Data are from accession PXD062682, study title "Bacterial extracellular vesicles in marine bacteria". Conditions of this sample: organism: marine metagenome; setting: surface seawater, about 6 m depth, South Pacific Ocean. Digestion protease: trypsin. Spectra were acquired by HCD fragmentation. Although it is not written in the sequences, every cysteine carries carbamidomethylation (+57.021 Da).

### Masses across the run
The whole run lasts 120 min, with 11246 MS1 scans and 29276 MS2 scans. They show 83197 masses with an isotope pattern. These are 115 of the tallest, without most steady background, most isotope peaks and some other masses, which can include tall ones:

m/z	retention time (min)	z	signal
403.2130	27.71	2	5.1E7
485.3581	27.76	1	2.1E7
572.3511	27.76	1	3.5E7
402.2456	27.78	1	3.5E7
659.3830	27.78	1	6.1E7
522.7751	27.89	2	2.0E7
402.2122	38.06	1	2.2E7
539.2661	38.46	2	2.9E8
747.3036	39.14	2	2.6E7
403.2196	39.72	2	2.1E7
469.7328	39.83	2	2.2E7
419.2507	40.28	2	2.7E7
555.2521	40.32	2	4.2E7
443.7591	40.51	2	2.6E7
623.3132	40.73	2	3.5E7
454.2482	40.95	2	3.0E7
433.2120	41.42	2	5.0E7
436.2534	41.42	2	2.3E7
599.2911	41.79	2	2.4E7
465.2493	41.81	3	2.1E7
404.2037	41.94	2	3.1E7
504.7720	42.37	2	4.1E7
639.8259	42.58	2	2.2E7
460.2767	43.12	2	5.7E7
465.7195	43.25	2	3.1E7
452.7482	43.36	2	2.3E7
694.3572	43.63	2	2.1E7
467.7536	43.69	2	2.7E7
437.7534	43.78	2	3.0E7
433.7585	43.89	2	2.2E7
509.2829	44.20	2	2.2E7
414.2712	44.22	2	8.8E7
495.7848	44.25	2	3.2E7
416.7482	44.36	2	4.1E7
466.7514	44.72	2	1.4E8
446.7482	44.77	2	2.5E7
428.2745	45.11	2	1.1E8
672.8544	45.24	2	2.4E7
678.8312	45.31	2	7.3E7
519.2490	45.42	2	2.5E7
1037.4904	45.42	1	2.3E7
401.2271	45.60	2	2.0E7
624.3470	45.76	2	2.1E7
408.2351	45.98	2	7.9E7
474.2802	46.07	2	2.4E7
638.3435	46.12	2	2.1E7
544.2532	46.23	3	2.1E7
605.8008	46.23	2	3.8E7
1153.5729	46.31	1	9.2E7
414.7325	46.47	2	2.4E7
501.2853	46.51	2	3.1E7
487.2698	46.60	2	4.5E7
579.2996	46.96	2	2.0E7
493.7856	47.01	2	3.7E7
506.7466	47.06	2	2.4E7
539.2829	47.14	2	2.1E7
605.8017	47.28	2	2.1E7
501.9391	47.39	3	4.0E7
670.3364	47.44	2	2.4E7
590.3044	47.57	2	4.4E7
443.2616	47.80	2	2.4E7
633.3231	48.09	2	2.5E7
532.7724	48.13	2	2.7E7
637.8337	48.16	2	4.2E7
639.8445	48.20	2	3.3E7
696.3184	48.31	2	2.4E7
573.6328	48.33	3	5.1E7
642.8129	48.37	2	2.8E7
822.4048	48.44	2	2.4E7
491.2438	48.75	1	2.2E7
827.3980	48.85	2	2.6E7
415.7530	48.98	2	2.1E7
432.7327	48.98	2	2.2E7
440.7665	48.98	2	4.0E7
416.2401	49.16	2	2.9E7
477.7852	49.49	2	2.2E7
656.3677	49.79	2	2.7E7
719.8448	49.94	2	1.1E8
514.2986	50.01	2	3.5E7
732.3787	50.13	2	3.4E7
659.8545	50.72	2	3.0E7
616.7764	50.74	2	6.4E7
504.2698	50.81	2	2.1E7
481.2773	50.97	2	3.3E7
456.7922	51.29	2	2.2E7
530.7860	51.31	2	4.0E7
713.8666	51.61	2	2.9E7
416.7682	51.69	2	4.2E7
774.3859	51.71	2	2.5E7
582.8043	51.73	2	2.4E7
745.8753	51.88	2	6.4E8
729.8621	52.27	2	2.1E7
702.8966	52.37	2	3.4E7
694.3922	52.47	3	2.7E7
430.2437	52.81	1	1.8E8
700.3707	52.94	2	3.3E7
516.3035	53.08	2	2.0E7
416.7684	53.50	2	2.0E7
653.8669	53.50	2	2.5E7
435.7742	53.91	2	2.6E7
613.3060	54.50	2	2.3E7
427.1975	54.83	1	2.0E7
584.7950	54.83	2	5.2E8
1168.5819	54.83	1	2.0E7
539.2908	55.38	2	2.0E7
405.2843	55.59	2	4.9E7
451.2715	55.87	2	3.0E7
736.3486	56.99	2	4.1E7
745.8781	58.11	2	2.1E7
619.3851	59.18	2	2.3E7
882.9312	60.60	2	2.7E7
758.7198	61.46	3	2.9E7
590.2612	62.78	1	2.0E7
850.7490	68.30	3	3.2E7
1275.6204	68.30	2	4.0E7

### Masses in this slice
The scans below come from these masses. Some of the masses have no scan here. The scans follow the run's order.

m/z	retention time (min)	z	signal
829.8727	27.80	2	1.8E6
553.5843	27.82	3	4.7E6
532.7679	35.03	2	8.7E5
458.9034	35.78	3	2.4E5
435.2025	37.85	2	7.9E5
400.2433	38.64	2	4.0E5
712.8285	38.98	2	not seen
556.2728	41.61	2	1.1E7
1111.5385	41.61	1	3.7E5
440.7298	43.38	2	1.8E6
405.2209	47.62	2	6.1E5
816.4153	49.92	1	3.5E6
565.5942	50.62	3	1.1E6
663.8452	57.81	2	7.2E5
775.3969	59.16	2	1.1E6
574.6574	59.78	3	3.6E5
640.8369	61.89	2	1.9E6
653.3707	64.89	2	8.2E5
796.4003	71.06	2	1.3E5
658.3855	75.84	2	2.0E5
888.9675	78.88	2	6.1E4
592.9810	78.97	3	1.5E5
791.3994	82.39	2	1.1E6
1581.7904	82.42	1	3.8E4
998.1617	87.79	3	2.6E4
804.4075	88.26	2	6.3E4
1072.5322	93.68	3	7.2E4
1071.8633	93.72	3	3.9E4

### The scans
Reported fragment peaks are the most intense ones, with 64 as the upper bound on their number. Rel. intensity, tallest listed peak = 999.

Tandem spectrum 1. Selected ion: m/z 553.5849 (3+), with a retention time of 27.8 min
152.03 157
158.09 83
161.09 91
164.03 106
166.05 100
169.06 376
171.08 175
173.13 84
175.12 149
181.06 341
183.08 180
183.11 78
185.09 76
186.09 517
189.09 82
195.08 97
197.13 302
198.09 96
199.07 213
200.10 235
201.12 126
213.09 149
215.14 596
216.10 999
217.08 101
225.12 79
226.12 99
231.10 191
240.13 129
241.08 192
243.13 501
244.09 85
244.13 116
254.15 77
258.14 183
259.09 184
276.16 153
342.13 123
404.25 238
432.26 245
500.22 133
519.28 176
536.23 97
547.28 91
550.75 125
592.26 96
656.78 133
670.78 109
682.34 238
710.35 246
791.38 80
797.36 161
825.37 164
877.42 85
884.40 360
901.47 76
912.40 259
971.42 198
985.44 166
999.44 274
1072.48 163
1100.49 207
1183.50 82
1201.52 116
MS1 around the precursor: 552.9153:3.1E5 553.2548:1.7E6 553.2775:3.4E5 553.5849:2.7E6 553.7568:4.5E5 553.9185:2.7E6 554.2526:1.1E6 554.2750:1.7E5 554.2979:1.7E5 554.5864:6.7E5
Peptide call: GQIEETSSDYDREK with an M+2 precursor (confidence 0.99)
Fragment matches: 158.09 = a2, 169.06 = b2-NH3, 186.09 = b2, 258.14 = y2-H2O, 276.16 = y2, 432.26 = y3, 500.22 = y8++, 547.28 = y4, 550.75 = y9++, 670.78 = y11-H2O++, 710.35 = y5, 825.37 = y6, 912.40 = y7, 999.44 = y8, 1100.49 = y9

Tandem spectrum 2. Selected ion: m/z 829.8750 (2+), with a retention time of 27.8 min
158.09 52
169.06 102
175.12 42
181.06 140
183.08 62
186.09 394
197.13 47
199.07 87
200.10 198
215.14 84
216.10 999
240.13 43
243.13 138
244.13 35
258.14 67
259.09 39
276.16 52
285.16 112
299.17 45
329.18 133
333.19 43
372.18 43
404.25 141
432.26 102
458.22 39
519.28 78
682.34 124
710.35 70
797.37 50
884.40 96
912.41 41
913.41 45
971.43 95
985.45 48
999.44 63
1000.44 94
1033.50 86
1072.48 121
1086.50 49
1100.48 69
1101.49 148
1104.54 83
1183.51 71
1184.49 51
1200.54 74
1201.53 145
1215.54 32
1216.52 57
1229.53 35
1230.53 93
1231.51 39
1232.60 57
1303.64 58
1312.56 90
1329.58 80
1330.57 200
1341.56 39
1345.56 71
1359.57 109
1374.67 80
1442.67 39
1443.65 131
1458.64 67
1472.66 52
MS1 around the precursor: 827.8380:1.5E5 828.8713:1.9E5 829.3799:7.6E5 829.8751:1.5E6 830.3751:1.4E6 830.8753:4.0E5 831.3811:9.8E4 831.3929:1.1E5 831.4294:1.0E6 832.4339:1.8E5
Peptide call: GQIEETSSDYDREK with an M+2 precursor (confidence 0.99)
Fragment matches: 158.09 = a2, 169.06 = b2-NH3, 186.09 = b2, 258.14 = y2-H2O, 276.16 = y2, 299.17 = b3, 432.26 = y3, 710.35 = y5, 912.41 = y7, 913.41 = y7 iso1, 999.44 = y8, 1000.44 = y8 iso1, 1100.48 = y9, 1101.49 = y9 iso1, 1229.53 = y10, 1230.53 = y10 iso1

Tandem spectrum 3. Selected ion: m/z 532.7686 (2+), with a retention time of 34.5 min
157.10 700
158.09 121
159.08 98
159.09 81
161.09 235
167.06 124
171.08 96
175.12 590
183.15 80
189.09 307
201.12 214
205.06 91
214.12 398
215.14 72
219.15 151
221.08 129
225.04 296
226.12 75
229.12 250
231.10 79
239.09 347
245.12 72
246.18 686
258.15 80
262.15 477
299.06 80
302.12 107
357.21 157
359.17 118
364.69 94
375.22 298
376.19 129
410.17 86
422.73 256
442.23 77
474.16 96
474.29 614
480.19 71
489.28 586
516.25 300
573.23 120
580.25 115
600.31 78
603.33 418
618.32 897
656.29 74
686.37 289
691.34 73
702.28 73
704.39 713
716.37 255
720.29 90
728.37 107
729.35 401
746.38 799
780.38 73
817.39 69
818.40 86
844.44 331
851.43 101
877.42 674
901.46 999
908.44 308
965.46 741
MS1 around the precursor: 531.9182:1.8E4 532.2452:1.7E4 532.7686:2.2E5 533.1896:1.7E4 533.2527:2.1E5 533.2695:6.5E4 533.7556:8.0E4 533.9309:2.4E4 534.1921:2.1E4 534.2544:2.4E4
Peptide call: VGGM[Oxidation]TEVEVK (confidence 0.99)
Fragment matches: 157.10 = b2, 214.12 = b3, 246.18 = y2, 357.21 = y3-H2O, 375.22 = y3, 474.29 = y4, 573.23 = b6-H2O, 603.33 = y5, 686.37 = y6-H2O, 704.39 = y6, 844.44 = y8-CH4SO, 901.46 = y9-CH4SO, 908.44 = y8, 965.46 = y9

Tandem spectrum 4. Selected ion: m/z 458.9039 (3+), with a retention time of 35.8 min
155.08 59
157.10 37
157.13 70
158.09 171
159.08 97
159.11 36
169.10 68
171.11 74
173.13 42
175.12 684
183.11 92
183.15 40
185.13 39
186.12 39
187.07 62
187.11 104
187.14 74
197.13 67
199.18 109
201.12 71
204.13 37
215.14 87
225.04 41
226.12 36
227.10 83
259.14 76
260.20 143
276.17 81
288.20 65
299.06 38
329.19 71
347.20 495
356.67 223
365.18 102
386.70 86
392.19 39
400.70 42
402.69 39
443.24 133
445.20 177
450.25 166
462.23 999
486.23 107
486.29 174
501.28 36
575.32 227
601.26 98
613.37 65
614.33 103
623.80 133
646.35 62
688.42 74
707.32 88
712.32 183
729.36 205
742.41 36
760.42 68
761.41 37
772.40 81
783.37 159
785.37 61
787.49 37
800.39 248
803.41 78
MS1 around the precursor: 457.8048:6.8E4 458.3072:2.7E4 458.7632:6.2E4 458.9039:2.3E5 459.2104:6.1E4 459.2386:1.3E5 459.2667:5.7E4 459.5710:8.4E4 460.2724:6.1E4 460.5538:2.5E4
Peptide call: KDRVDDALN[Deamidated]ATR (confidence 0.99)
Fragment matches: 157.13 = int AL-CO, 158.09 = y1-NH3, 159.08 = int DA-CO, 175.12 = y1, 185.13 = int AL, 187.07 = int DA, 226.12 = b2-H2O, 227.10 = b2-NH3, 259.14 = y2-NH3, 276.17 = y2, 329.19 = y3-H2O, 347.20 = y3, 356.67 = b6-NH3++, 365.18 = b6++, 392.19 = b7-NH3++, 400.70 = b7++, 445.20 = y4-NH3, 462.23 = y4, 486.23 = int DRVD, 575.32 = y5, 614.33 = b5, 623.80 = y11++, 646.35 = y6, 712.32 = b6-NH3, 729.36 = b6, 772.40 = a7, 783.37 = b7-NH3, 800.39 = b7

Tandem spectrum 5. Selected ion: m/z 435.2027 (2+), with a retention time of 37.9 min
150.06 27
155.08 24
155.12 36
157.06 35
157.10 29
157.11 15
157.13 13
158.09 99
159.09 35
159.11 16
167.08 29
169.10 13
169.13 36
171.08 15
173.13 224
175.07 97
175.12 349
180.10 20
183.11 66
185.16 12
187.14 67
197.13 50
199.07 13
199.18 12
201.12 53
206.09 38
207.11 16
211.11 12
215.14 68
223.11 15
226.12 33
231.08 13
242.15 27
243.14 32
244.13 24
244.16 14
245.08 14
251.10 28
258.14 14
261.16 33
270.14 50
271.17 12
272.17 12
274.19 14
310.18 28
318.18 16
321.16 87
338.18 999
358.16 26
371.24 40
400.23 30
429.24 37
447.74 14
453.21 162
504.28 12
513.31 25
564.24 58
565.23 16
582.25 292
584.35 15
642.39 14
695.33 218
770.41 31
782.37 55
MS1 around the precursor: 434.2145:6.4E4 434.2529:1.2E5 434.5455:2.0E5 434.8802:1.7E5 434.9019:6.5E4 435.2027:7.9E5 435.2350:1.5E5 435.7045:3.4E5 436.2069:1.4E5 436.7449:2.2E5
Peptide call: SSLEDYR (confidence 0.90)
Fragment matches: 157.06 = b2-H2O, 157.11 = y1-H2O, 158.09 = y1-NH3, 173.13 = int SL-CO, 175.07 = b2, 175.12 = y1, 183.11 = int SL-H2O, 201.12 = int SL, 215.14 = int LE-CO, 243.14 = int LE, 245.08 = int ED, 270.14 = b3-H2O, 321.16 = y2-NH3, 338.18 = y2, 358.16 = int LED, 453.21 = y3, 564.24 = y4-H2O, 565.23 = y4-NH3, 582.25 = y4, 695.33 = y5, 782.37 = y6

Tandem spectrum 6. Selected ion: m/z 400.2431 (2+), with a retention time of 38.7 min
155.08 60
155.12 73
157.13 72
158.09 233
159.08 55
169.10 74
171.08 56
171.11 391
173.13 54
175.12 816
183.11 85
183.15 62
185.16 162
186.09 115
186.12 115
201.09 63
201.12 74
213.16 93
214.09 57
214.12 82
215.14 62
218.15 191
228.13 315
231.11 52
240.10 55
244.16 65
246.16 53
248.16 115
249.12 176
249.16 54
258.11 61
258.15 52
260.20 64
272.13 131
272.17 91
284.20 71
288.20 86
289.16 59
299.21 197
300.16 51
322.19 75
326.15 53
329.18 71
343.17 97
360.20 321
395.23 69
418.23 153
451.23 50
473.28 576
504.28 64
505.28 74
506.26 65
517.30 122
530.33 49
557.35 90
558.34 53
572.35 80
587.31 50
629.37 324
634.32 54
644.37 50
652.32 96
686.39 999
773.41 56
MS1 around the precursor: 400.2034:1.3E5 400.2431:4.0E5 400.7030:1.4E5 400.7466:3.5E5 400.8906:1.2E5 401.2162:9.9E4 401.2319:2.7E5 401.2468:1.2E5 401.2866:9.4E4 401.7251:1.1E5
Peptide call: LGGVIANR (confidence 0.99)
Fragment matches: 158.09 = y1-NH3, 171.11 = b2, 175.12 = y1, 185.16 = int VI-CO, 213.16 = int VI, 214.12 = int GGV, 228.13 = b3, 272.13 = y2-NH3, 284.20 = int VIA, 289.16 = y2, 343.17 = y3-NH3, 360.20 = y3, 473.28 = y4, 572.35 = y5, 629.37 = y6, 686.39 = y7

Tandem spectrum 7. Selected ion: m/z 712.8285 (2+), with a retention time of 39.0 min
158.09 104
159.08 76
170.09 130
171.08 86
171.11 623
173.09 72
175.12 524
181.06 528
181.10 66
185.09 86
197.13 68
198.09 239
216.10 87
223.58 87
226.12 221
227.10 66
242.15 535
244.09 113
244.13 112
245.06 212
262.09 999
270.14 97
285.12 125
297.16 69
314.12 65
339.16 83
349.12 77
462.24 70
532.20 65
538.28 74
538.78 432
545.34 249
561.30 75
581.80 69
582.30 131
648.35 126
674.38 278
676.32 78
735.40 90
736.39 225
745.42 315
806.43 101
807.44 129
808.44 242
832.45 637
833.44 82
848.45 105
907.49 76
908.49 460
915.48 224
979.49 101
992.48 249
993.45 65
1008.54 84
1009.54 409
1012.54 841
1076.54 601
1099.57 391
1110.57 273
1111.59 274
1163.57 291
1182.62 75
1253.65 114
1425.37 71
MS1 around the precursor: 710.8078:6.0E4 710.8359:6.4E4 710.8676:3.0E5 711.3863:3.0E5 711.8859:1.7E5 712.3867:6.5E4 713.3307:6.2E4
Peptide call: NM[Oxidation]SPM[Oxidation]SAEATVVR (confidence 0.99)
Fragment matches: 158.09 = y1-NH3, 175.12 = y1, 198.09 = b2-CH4SO, 245.06 = b2-NH3, 262.09 = b2, 285.12 = b3-CH4SO, 349.12 = b3, 538.78 = y10++, 545.34 = y5, 674.38 = y6, 745.42 = y7, 832.45 = y8, 915.48 = y9-CH4SO, 979.49 = y9, 1012.54 = y10-CH4SO, 1076.54 = y10, 1099.57 = y11-CH4SO, 1163.57 = y11

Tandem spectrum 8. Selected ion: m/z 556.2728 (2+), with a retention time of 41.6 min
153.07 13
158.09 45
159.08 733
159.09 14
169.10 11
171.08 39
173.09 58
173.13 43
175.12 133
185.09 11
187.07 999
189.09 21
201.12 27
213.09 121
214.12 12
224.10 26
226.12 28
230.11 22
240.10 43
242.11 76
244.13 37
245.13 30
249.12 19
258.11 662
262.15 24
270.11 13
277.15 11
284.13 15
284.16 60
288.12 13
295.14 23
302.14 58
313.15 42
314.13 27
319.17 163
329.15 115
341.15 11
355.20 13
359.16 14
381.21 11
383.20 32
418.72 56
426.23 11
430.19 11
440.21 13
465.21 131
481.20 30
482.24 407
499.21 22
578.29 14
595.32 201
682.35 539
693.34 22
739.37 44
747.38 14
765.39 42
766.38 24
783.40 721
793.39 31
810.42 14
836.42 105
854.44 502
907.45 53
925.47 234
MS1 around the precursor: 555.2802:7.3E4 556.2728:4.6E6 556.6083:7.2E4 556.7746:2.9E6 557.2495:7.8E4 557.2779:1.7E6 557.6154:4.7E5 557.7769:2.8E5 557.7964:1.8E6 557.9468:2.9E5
Peptide call: DAAATSIYGSR (confidence 0.99)
Fragment matches: 158.09 = y1-NH3, 159.08 = a2, 171.08 = int TS-H2O, 173.09 = int AT, 173.13 = int SI-CO, 175.12 = y1, 187.07 = b2, 189.09 = int TS, 201.12 = int SI, 214.12 = int AAA, 226.12 = int AAT-H2O, 230.11 = a3, 240.10 = b3-H2O, 244.13 = int AAT, 245.13 = y2-NH3, 258.11 = b3, 262.15 = y2, 302.14 = y3-NH3, 319.17 = y3, 329.15 = b4, 383.20 = y7-H2O++, 418.72 = y8-H2O++, 430.19 = b5, 465.21 = y4-NH3, 482.24 = y4, 499.21 = b6-H2O, 578.29 = y5-NH3, 595.32 = y5, 682.35 = y6, 765.39 = y7-H2O, 783.40 = y7, 836.42 = y8-H2O, 854.44 = y8, 925.47 = y9

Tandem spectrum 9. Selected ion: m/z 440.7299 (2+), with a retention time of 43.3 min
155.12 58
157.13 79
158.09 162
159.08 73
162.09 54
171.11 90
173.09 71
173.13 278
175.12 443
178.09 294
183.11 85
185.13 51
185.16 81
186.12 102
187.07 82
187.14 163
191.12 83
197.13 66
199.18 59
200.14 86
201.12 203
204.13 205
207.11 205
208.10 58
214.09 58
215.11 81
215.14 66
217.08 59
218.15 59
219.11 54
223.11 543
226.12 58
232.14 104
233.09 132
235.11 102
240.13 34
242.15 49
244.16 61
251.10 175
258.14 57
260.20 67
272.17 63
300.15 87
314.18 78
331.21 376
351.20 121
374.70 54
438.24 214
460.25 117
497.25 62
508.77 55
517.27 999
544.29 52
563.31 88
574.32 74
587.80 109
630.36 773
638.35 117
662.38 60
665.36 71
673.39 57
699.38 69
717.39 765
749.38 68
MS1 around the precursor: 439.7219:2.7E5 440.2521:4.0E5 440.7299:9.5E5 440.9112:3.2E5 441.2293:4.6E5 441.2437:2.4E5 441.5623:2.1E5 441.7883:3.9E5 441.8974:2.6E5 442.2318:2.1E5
Peptide call: YSLGEVGR (confidence 0.99)
Fragment matches: 158.09 = y1-NH3, 159.08 = int GE-CO, 171.11 = int LG, 173.13 = int SL-CO, 175.12 = y1, 183.11 = int SL-H2O, 187.07 = int GE, 201.12 = int SL, 215.11 = y2-NH3, 223.11 = a2, 232.14 = y2, 233.09 = b2-H2O, 240.13 = int SLG-H2O, 251.10 = b2, 258.14 = int SLG, 300.15 = int LGE, 314.18 = y3-NH3, 331.21 = y3, 460.25 = y4, 517.27 = y5, 630.36 = y6, 699.38 = y7-H2O, 717.39 = y7

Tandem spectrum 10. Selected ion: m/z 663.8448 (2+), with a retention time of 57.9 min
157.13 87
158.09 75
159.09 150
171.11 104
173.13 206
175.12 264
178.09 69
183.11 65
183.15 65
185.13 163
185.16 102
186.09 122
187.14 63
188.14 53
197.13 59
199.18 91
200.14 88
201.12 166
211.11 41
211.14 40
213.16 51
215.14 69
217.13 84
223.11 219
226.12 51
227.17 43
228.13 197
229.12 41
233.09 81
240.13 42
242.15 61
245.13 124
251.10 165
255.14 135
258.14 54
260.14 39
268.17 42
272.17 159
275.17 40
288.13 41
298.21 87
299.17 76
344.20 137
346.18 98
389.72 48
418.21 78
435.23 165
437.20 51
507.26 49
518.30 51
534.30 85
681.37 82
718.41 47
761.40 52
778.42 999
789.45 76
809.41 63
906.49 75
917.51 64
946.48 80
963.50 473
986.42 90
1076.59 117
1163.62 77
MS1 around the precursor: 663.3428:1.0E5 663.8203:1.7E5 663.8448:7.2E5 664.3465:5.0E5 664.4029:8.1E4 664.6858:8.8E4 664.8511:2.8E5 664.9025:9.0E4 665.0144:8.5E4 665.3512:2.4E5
Peptide call: YTVGQPFVYPR (confidence 0.99)
Fragment matches: 158.09 = y1-NH3, 173.13 = int TV-CO, 175.12 = y1, 183.11 = int TV-H2O, 186.09 = int GQ, 201.12 = int TV, 217.13 = int PF-CO, 226.12 = int QP, 240.13 = int TVG-H2O, 245.13 = int PF, 255.14 = y2-NH3, 258.14 = int TVG, 272.17 = y2, 344.20 = int PFV, 346.18 = b3-H2O, 389.72 = y6++, 418.21 = y3-NH3, 435.23 = y3, 507.26 = int PFVY, 534.30 = y4, 681.37 = y5, 761.40 = y6-NH3, 778.42 = y6, 906.49 = y7, 946.48 = y8-NH3, 963.50 = y8, 1163.62 = y10

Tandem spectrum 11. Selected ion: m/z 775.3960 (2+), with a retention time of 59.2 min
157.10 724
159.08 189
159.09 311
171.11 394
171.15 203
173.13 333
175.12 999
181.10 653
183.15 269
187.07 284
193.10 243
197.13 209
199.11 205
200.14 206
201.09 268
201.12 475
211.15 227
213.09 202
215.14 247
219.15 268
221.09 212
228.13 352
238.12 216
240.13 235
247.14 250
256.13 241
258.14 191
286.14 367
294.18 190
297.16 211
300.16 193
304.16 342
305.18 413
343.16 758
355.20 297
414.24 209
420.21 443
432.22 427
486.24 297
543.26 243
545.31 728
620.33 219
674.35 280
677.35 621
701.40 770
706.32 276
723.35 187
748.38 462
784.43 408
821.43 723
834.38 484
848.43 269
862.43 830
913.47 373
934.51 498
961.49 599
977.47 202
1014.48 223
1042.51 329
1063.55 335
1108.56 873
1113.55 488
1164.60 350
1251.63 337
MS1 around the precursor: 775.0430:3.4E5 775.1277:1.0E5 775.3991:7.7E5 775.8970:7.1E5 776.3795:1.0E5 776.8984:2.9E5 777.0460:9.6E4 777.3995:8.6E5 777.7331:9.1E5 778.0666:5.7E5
Peptide call: GVADVFVNAGSIDSAK (confidence 0.99)
Fragment matches: 157.10 = b2, 200.14 = a3, 201.12 = y2-NH3, 228.13 = b3, 240.13 = int GSI-H2O, 258.14 = int GSI, 286.14 = int VAD, 305.18 = y3, 343.16 = b4, 420.21 = y4, 620.33 = y6, 677.35 = y7, 748.38 = y8, 862.43 = y9, 961.49 = y10, 1108.56 = y11, 1113.55 = b12-NH3

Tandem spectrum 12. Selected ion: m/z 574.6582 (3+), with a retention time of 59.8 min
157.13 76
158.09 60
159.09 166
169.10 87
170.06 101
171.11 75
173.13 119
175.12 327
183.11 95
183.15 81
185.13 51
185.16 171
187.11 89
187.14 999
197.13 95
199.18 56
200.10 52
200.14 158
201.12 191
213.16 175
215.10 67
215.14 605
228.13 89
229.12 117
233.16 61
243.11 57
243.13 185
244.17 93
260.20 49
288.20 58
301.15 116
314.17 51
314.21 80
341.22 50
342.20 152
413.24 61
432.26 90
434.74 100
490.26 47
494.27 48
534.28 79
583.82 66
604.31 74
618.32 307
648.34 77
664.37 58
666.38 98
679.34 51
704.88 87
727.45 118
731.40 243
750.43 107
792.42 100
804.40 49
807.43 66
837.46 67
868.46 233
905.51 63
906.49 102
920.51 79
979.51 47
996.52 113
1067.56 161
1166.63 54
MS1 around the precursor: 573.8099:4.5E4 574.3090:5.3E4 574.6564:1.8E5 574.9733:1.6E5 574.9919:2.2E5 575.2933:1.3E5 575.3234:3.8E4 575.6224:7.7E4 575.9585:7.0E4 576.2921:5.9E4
Peptide call: TLVLEVAQHLGEGTVR (confidence 0.99)
Fragment matches: 158.09 = y1-NH3, 171.11 = int VA, 173.13 = int TV-CO, 175.12 = y1, 183.11 = int TV-H2O, 185.16 = int LV-CO, 187.14 = a2, 197.13 = b2-H2O, 200.10 = int AQ, 201.12 = int TV, 213.16 = int LV, 215.14 = b2, 229.12 = int EV, 243.13 = int LE, 301.15 = y6-NH3++, 314.21 = b3, 342.20 = int VLE, 413.24 = int LEVA, 432.26 = y4, 434.74 = y8++, 490.26 = y9-NH3++, 534.28 = y10++, 583.82 = y11++, 618.32 = y6, 648.34 = y12++, 704.88 = y13++, 731.40 = y7, 868.46 = y8, 996.52 = y9, 1067.56 = y10, 1166.63 = y11

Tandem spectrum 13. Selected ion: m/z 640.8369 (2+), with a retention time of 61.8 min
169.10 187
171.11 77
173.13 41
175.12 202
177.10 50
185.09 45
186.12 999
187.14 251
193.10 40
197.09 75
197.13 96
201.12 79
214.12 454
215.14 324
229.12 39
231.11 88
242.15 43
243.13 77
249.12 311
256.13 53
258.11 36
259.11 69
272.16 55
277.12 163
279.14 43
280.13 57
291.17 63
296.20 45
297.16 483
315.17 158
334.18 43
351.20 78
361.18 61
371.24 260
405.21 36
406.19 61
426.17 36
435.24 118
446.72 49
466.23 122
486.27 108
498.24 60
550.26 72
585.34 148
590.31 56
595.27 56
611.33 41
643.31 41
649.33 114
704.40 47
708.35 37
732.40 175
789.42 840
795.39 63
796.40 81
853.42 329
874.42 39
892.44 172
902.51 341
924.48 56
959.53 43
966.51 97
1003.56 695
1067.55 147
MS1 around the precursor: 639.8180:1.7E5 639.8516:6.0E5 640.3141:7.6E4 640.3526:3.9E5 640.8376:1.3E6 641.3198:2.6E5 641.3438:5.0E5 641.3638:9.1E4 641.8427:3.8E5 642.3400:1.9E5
Peptide call: NVTLGFVDLM[Oxidation]R (confidence 0.99)
Fragment matches: 175.12 = y1, 186.12 = a2, 197.09 = b2-NH3, 214.12 = b2, 272.16 = int TLG, 297.16 = b3-H2O, 315.17 = b3, 371.24 = y3-CH4SO, 435.24 = y3, 486.27 = y4-CH4SO, 550.26 = y4, 585.34 = y5-CH4SO, 649.33 = y5, 732.40 = y6-CH4SO, 789.42 = y7-CH4SO, 796.40 = y6, 853.42 = y7, 902.51 = y8-CH4SO, 959.53 = b9, 966.51 = y8, 1003.56 = y9-CH4SO, 1067.55 = y9

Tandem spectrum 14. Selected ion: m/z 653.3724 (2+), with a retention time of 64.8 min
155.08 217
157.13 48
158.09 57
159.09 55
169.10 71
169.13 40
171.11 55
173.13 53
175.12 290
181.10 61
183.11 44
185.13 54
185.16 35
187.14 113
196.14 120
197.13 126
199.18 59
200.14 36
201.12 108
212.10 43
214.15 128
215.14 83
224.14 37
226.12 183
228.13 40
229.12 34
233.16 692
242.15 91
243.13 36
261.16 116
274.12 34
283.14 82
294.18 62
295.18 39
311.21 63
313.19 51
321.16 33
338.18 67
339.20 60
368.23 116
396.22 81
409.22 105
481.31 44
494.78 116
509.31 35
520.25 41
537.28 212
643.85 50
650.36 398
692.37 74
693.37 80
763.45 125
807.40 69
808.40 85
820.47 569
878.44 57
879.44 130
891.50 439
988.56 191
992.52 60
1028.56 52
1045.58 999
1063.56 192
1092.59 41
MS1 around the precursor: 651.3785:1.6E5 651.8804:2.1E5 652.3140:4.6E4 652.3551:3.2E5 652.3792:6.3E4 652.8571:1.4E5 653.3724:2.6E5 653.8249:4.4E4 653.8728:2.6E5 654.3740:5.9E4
Peptide call: FIGPAGLLQAYR (confidence 0.99)
Fragment matches: 155.08 = int GP, 158.09 = y1-NH3, 169.10 = int PA, 171.11 = int IG, 175.12 = y1, 214.15 = int LQ-CO, 226.12 = int GPA, 233.16 = a2, 242.15 = int LQ, 261.16 = b2, 283.14 = int GPAG, 313.19 = int LQA, 321.16 = y2-NH3, 338.18 = y2, 339.20 = int IGPA, 409.22 = y3, 494.78 = y9++, 520.25 = y4-NH3, 537.28 = y4, 650.36 = y5, 763.45 = y6, 820.47 = y7, 891.50 = y8, 988.56 = y9, 1028.56 = y10-NH3, 1045.58 = y10

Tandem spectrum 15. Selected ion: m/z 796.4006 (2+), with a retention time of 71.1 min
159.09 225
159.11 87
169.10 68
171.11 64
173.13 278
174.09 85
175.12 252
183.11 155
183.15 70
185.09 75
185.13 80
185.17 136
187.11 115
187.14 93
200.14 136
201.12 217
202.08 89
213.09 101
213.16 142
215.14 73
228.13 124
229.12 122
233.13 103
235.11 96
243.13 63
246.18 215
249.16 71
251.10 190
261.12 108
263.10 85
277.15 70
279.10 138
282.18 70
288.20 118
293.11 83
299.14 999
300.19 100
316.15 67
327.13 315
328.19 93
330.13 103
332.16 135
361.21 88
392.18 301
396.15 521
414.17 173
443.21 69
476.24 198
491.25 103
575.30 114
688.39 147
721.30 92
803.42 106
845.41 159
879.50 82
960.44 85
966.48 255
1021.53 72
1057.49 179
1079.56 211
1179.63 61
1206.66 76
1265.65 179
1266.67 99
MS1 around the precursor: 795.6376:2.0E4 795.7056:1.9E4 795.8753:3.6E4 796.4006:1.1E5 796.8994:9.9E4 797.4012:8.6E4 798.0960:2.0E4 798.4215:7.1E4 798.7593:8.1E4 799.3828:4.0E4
Peptide call: YYSVIYDLVDDVK (confidence 0.99)
Fragment matches: 246.18 = y2, 282.18 = int SVI-H2O, 299.14 = a2, 300.19 = int SVI, 327.13 = b2, 328.19 = int DLV, 330.13 = int VDD, 361.21 = y3, 392.18 = int IYD, 396.15 = b3-H2O, 414.17 = b3, 443.21 = int DLVD, 476.24 = y4, 491.25 = int VIYD, 575.30 = y5, 688.39 = y6, 803.42 = y7, 966.48 = y8, 1079.56 = y9, 1265.65 = y11

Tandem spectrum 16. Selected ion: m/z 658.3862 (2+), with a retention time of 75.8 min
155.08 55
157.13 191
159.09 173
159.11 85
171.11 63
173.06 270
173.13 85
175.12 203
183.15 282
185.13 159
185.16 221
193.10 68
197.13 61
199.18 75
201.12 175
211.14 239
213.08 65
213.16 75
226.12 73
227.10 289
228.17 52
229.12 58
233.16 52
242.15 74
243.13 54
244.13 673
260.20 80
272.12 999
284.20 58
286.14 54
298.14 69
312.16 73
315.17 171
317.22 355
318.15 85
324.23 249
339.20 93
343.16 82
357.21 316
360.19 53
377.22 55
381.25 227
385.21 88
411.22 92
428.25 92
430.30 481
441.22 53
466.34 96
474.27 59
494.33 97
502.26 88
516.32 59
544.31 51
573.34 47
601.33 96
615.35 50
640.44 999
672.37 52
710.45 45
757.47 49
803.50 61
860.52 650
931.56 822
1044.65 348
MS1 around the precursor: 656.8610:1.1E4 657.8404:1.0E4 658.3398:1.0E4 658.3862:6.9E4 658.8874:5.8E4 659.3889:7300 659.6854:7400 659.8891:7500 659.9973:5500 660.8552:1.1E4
Peptide call: N[Deamidated]GVLAGYPLLGLK (confidence 0.98)
Fragment matches: 157.13 = int LA-CO, 171.11 = int LG, 173.06 = b2, 183.15 = int PL-CO, 185.13 = int LA, 185.16 = int VL-CO, 211.14 = int PL, 213.16 = int VL, 242.15 = int LAG, 244.13 = a3, 260.20 = y2, 272.12 = b3, 284.20 = int VLA, 317.22 = y3, 318.15 = int GYP, 324.23 = int PLL, 357.21 = a4, 381.25 = int PLLG, 385.21 = b4, 430.30 = y4, 494.33 = int PLLGL, 640.44 = y6, 803.50 = y7, 860.52 = y8, 931.56 = y9, 1044.65 = y10

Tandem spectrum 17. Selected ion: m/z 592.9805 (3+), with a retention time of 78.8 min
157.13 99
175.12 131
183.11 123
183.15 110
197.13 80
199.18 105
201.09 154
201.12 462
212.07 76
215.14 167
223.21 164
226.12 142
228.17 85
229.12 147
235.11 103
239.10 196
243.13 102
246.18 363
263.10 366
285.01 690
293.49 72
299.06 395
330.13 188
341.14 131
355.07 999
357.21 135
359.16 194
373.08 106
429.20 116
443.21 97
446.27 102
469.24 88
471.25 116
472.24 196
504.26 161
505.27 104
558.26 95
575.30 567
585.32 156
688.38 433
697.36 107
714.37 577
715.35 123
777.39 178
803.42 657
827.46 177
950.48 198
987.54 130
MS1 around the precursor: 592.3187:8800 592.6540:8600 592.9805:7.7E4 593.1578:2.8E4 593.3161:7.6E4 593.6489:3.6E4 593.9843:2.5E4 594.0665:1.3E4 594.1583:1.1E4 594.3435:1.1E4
Peptide call: DKDILEIFDLAEEVK (confidence 0.99)
Fragment matches: 226.12 = b2-H2O, 228.17 = y2-H2O, 246.18 = y2, 330.13 = int AEE, 341.14 = b3-H2O, 357.21 = y3-H2O, 359.16 = b3, 429.20 = int DLAE, 443.21 = int LAEE, 471.25 = int DILE, 472.24 = b4, 504.26 = y4, 575.30 = y5, 585.32 = b5, 688.38 = y6, 714.37 = b6, 803.42 = y7, 827.46 = b7, 950.48 = y8

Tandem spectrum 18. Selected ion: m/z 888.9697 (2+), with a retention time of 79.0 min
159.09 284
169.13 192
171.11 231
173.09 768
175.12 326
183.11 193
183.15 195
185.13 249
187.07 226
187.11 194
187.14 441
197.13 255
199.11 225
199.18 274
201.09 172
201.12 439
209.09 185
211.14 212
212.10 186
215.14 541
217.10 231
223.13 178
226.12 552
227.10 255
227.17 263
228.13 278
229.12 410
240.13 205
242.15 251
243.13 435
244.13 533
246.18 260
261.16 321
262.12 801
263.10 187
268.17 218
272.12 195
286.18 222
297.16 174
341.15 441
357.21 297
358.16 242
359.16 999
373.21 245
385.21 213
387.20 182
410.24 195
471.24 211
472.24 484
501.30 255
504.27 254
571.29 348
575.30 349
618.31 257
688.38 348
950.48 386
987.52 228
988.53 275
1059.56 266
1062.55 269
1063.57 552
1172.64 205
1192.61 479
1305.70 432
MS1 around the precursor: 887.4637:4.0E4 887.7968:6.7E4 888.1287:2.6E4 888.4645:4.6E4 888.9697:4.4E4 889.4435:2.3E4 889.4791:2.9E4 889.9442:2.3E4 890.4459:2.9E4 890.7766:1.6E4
The same neutral mass as scan 17, at another charge and at about the same time. Recurring here: scan 17's b3, b4, y2, y4, y5, y6 and y8.
Peptide call: DKDILEIFDLAEEVK (confidence 0.99)
Fragment matches: 226.12 = b2-H2O, 227.10 = b2-NH3, 244.13 = b2, 246.18 = y2, 341.15 = b3-H2O, 357.21 = y3-H2O, 358.16 = int EEV, 359.16 = b3, 471.24 = int DILE, 472.24 = b4, 504.27 = y4, 575.30 = y5, 688.38 = y6, 950.48 = y8, 1063.57 = y9, 1192.61 = y10, 1305.70 = y11

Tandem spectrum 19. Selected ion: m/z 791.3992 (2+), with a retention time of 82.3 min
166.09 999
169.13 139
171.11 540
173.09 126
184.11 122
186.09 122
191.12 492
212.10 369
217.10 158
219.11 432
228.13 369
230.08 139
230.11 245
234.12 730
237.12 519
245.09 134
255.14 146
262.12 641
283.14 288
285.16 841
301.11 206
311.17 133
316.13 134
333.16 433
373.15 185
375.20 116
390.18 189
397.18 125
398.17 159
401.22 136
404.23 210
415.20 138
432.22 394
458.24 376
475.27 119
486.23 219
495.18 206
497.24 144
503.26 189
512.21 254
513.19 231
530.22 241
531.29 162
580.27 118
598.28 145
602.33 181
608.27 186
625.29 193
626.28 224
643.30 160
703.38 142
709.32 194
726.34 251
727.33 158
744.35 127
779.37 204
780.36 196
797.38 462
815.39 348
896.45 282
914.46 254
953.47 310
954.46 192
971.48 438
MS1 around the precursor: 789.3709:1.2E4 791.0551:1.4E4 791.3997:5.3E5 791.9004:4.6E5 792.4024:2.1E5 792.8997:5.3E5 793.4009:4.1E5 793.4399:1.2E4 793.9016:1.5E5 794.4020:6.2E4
Peptide call: AGTANDLTAVGLNFAF (confidence 0.99)
Fragment matches: 166.09 = y1, 171.11 = int AV, 173.09 = int TA, 186.09 = int AN, 212.10 = b3-H2O, 219.11 = y2-H2O, 228.13 = int LN, 230.08 = int ND, 230.11 = b3, 234.12 = int NF-CO, 237.12 = y2, 262.12 = int NF, 283.14 = b4-H2O, 285.16 = int GLN, 301.11 = int AND, 333.16 = int NFA, 375.20 = int LNF, 397.18 = b5-H2O, 398.17 = b5-NH3, 415.20 = b5, 432.22 = int GLNF, 512.21 = b6-H2O, 513.19 = b6-NH3, 530.22 = b6, 625.29 = b7-H2O, 626.28 = b7-NH3, 643.30 = b7, 726.34 = b8-H2O, 744.35 = b8, 797.38 = b9-H2O, 815.39 = b9, 896.45 = b10-H2O, 914.46 = b10, 953.47 = b11-H2O, 971.48 = b11

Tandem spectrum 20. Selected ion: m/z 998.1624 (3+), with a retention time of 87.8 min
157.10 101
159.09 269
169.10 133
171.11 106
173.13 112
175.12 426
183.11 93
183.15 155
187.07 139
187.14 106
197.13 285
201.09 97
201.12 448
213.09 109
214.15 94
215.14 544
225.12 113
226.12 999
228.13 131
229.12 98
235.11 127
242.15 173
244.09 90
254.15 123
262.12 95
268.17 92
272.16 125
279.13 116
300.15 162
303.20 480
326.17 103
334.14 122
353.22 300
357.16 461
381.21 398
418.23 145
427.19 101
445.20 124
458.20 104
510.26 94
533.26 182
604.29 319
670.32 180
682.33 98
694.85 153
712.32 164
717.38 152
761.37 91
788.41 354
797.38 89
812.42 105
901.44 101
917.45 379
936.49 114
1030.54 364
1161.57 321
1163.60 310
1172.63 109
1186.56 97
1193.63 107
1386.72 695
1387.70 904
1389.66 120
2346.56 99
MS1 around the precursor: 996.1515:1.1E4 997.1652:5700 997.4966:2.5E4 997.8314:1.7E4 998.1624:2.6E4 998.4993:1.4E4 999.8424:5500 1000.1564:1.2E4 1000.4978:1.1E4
Peptide call: ELGVEDSLVNFEGLTPQMIEALADDGVK with an M+3 precursor (confidence 0.55); ELGVEDSLVN[Deamidated]FEGLTPQMIEALADDGVK with an M+2 precursor (confidence 0.25); ELGVEDSLVNFEGLTPQ[Deamidated]MIEALADDGVK with an M+2 precursor (confidence 0.05)
Fragment matches, taking the likeliest candidate: 215.14 = a2, 225.12 = b2-H2O, 272.16 = a3, 300.15 = b3, 303.20 = y3, 334.14 = int FEG, 357.16 = int PQM, 381.21 = b4-H2O, 418.23 = y4, 510.26 = b5-H2O, 533.26 = y5, 604.29 = y6, 670.32 = int PQMIEA, 712.32 = b7-H2O, 717.38 = y7, 788.41 = y8, 917.45 = y9, 1030.54 = y10, 1161.57 = y11, 1186.56 = b11-NH3, 1386.72 = y13, 1389.66 = b13

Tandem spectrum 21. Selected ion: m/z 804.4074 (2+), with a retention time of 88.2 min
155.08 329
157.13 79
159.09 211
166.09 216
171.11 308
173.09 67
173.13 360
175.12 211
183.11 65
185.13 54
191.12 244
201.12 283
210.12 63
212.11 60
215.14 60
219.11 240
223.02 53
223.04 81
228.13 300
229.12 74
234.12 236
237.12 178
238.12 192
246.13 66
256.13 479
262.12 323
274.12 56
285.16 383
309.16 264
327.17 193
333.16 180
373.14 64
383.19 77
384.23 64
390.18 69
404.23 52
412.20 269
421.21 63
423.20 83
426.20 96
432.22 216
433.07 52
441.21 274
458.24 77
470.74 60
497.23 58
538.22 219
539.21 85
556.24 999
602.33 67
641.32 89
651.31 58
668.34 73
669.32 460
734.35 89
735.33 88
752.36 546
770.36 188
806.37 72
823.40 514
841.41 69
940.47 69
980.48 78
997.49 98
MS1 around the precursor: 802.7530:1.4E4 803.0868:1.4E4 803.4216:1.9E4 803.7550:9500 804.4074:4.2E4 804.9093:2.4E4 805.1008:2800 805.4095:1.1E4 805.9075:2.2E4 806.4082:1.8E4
Relative to scan 19, the neutral mass is about 26.02 Da heavier. Recurring here: that scan's y1 and y2. Moved by the same mass: that scan's b3 to 256.13, b5 to 441.21, b6 to 556.24, b7 to 669.32, b8 to 770.36.
Peptide call: [Delta:H(2)C(2)]-AGTANDLTAVGLNFAF (confidence 0.90)
Fragment matches: 155.08 = b2, 166.09 = y1, 171.11 = int AV, 173.09 = int TA, 201.12 = int DL-CO, 215.14 = int LT, 219.11 = y2-H2O, 228.13 = a3, 229.12 = int DL, 234.12 = int NF-CO, 237.12 = y2, 238.12 = b3-H2O, 256.13 = b3, 262.12 = int NF, 285.16 = int GLN, 309.16 = b4-H2O, 327.17 = b4, 333.16 = int NFA, 384.23 = int VGLN, 423.20 = b5-H2O, 432.22 = int GLNF, 441.21 = b5, 538.22 = b6-H2O, 539.21 = b6-NH3, 556.24 = b6, 641.32 = a7, 651.31 = b7-H2O, 668.34 = y6, 669.32 = b7, 752.36 = b8-H2O, 770.36 = b8, 823.40 = b9-H2O, 841.41 = b9, 940.47 = b10, 980.48 = b11-NH3, 997.49 = b11

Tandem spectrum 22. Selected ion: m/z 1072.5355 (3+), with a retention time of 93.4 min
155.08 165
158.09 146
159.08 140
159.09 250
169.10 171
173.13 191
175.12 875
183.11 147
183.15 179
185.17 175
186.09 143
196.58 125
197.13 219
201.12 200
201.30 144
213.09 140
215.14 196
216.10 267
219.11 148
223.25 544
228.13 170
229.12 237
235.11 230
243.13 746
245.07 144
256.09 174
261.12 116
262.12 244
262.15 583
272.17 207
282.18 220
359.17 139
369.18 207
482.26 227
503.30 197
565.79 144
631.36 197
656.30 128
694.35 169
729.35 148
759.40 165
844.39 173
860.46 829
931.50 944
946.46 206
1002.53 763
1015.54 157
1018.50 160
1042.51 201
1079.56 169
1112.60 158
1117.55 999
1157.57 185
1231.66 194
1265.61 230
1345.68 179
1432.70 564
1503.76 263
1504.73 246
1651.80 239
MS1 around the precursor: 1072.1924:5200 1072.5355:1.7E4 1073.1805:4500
Peptide call: LELAQFDELAAFSQFASDLDAATQQQLSR with an M+2 precursor (confidence 0.98)
Fragment matches: 158.09 = y1-NH3, 159.08 = int AS, 173.13 = int LS-CO, 175.12 = y1, 183.11 = int LS-H2O, 201.12 = int LS, 215.14 = a2, 216.10 = int SQ, 219.11 = int AF, 229.12 = int DL, 235.11 = int FS, 243.13 = b2, 245.07 = int DE, 262.15 = y2, 503.30 = y4, 631.36 = y5, 759.40 = y6, 860.46 = y7, 931.50 = y8, 946.46 = b8, 1002.53 = y9, 1042.51 = y19++, 1117.55 = y10, 1345.68 = y12, 1432.70 = y13, 1503.76 = y14

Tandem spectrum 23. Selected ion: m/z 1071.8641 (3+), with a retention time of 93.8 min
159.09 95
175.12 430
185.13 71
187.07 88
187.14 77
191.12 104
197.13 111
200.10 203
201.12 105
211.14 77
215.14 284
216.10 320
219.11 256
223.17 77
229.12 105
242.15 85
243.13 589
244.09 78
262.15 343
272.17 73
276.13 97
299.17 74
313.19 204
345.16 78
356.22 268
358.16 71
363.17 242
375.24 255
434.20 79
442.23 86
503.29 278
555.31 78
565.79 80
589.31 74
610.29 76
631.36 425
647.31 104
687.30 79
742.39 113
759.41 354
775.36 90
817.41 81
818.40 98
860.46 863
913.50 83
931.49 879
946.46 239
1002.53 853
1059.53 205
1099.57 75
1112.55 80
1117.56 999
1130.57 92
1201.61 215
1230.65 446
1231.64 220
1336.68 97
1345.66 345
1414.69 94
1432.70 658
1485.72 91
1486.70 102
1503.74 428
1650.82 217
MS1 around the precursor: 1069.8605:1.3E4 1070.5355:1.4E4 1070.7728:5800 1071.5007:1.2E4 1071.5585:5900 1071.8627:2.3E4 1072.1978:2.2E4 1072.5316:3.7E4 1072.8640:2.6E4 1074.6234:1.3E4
Peptide call: LELAQFDELAAFSQFASDLDAATQQQLSR (confidence 0.99)
Fragment matches: 175.12 = y1, 185.13 = int LA, 187.07 = int DA, 191.12 = int AF-CO, 200.10 = int AQ, 201.12 = int LS, 215.14 = a2, 216.10 = int SQ, 219.11 = int AF, 229.12 = int DL, 242.15 = int QL, 243.13 = b2, 262.15 = y2, 276.13 = int QF, 313.19 = int LAQ, 345.16 = int FSQ-H2O, 356.22 = b3, 363.17 = int FSQ, 375.24 = y3, 434.20 = int AFSQ, 442.23 = int ELAQ, 503.29 = y4, 555.31 = b5, 631.36 = y5, 742.39 = y6-NH3, 759.41 = y6, 817.41 = b7, 860.46 = y7, 931.49 = y8, 946.46 = b8, 1002.53 = y9, 1059.53 = b9, 1112.55 = b10-H2O, 1117.56 = y10, 1130.57 = b10, 1201.61 = b11, 1230.65 = y11, 1345.66 = y12, 1414.69 = y13-H2O, 1432.70 = y13, 1485.72 = y14-H2O, 1486.70 = y14-NH3, 1503.74 = y14, 1650.82 = y15

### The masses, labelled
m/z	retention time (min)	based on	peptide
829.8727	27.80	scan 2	GQIEETSSDYDREK with an M+2 precursor
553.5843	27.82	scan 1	GQIEETSSDYDREK with an M+2 precursor
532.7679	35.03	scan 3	VGGM[Oxidation]TEVEVK
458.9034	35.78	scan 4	KDRVDDALN[Deamidated]ATR
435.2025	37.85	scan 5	SSLEDYR
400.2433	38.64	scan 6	LGGVIANR
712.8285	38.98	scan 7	NM[Oxidation]SPM[Oxidation]SAEATVVR
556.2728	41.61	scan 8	DAAATSIYGSR
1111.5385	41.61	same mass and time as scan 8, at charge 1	DAAATSIYGSR
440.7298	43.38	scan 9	YSLGEVGR
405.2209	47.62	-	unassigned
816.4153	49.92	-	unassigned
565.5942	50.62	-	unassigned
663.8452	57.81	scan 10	YTVGQPFVYPR
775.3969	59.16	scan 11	GVADVFVNAGSIDSAK
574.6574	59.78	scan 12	TLVLEVAQHLGEGTVR
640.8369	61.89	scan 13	NVTLGFVDLM[Oxidation]R
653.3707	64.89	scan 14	FIGPAGLLQAYR
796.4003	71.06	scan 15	YYSVIYDLVDDVK
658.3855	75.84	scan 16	N[Deamidated]GVLAGYPLLGLK
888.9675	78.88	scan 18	DKDILEIFDLAEEVK
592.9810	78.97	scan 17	DKDILEIFDLAEEVK
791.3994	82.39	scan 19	AGTANDLTAVGLNFAF
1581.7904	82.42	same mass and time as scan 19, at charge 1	AGTANDLTAVGLNFAF
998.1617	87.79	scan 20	ELGVEDSLVNFEGLTPQMIEALADDGVK with an M+3 precursor (uncertain)
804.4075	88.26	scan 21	[Delta:H(2)C(2)]-AGTANDLTAVGLNFAF
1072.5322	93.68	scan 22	LELAQFDELAAFSQFASDLDAATQQQLSR with an M+2 precursor
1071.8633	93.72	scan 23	LELAQFDELAAFSQFASDLDAATQQQLSR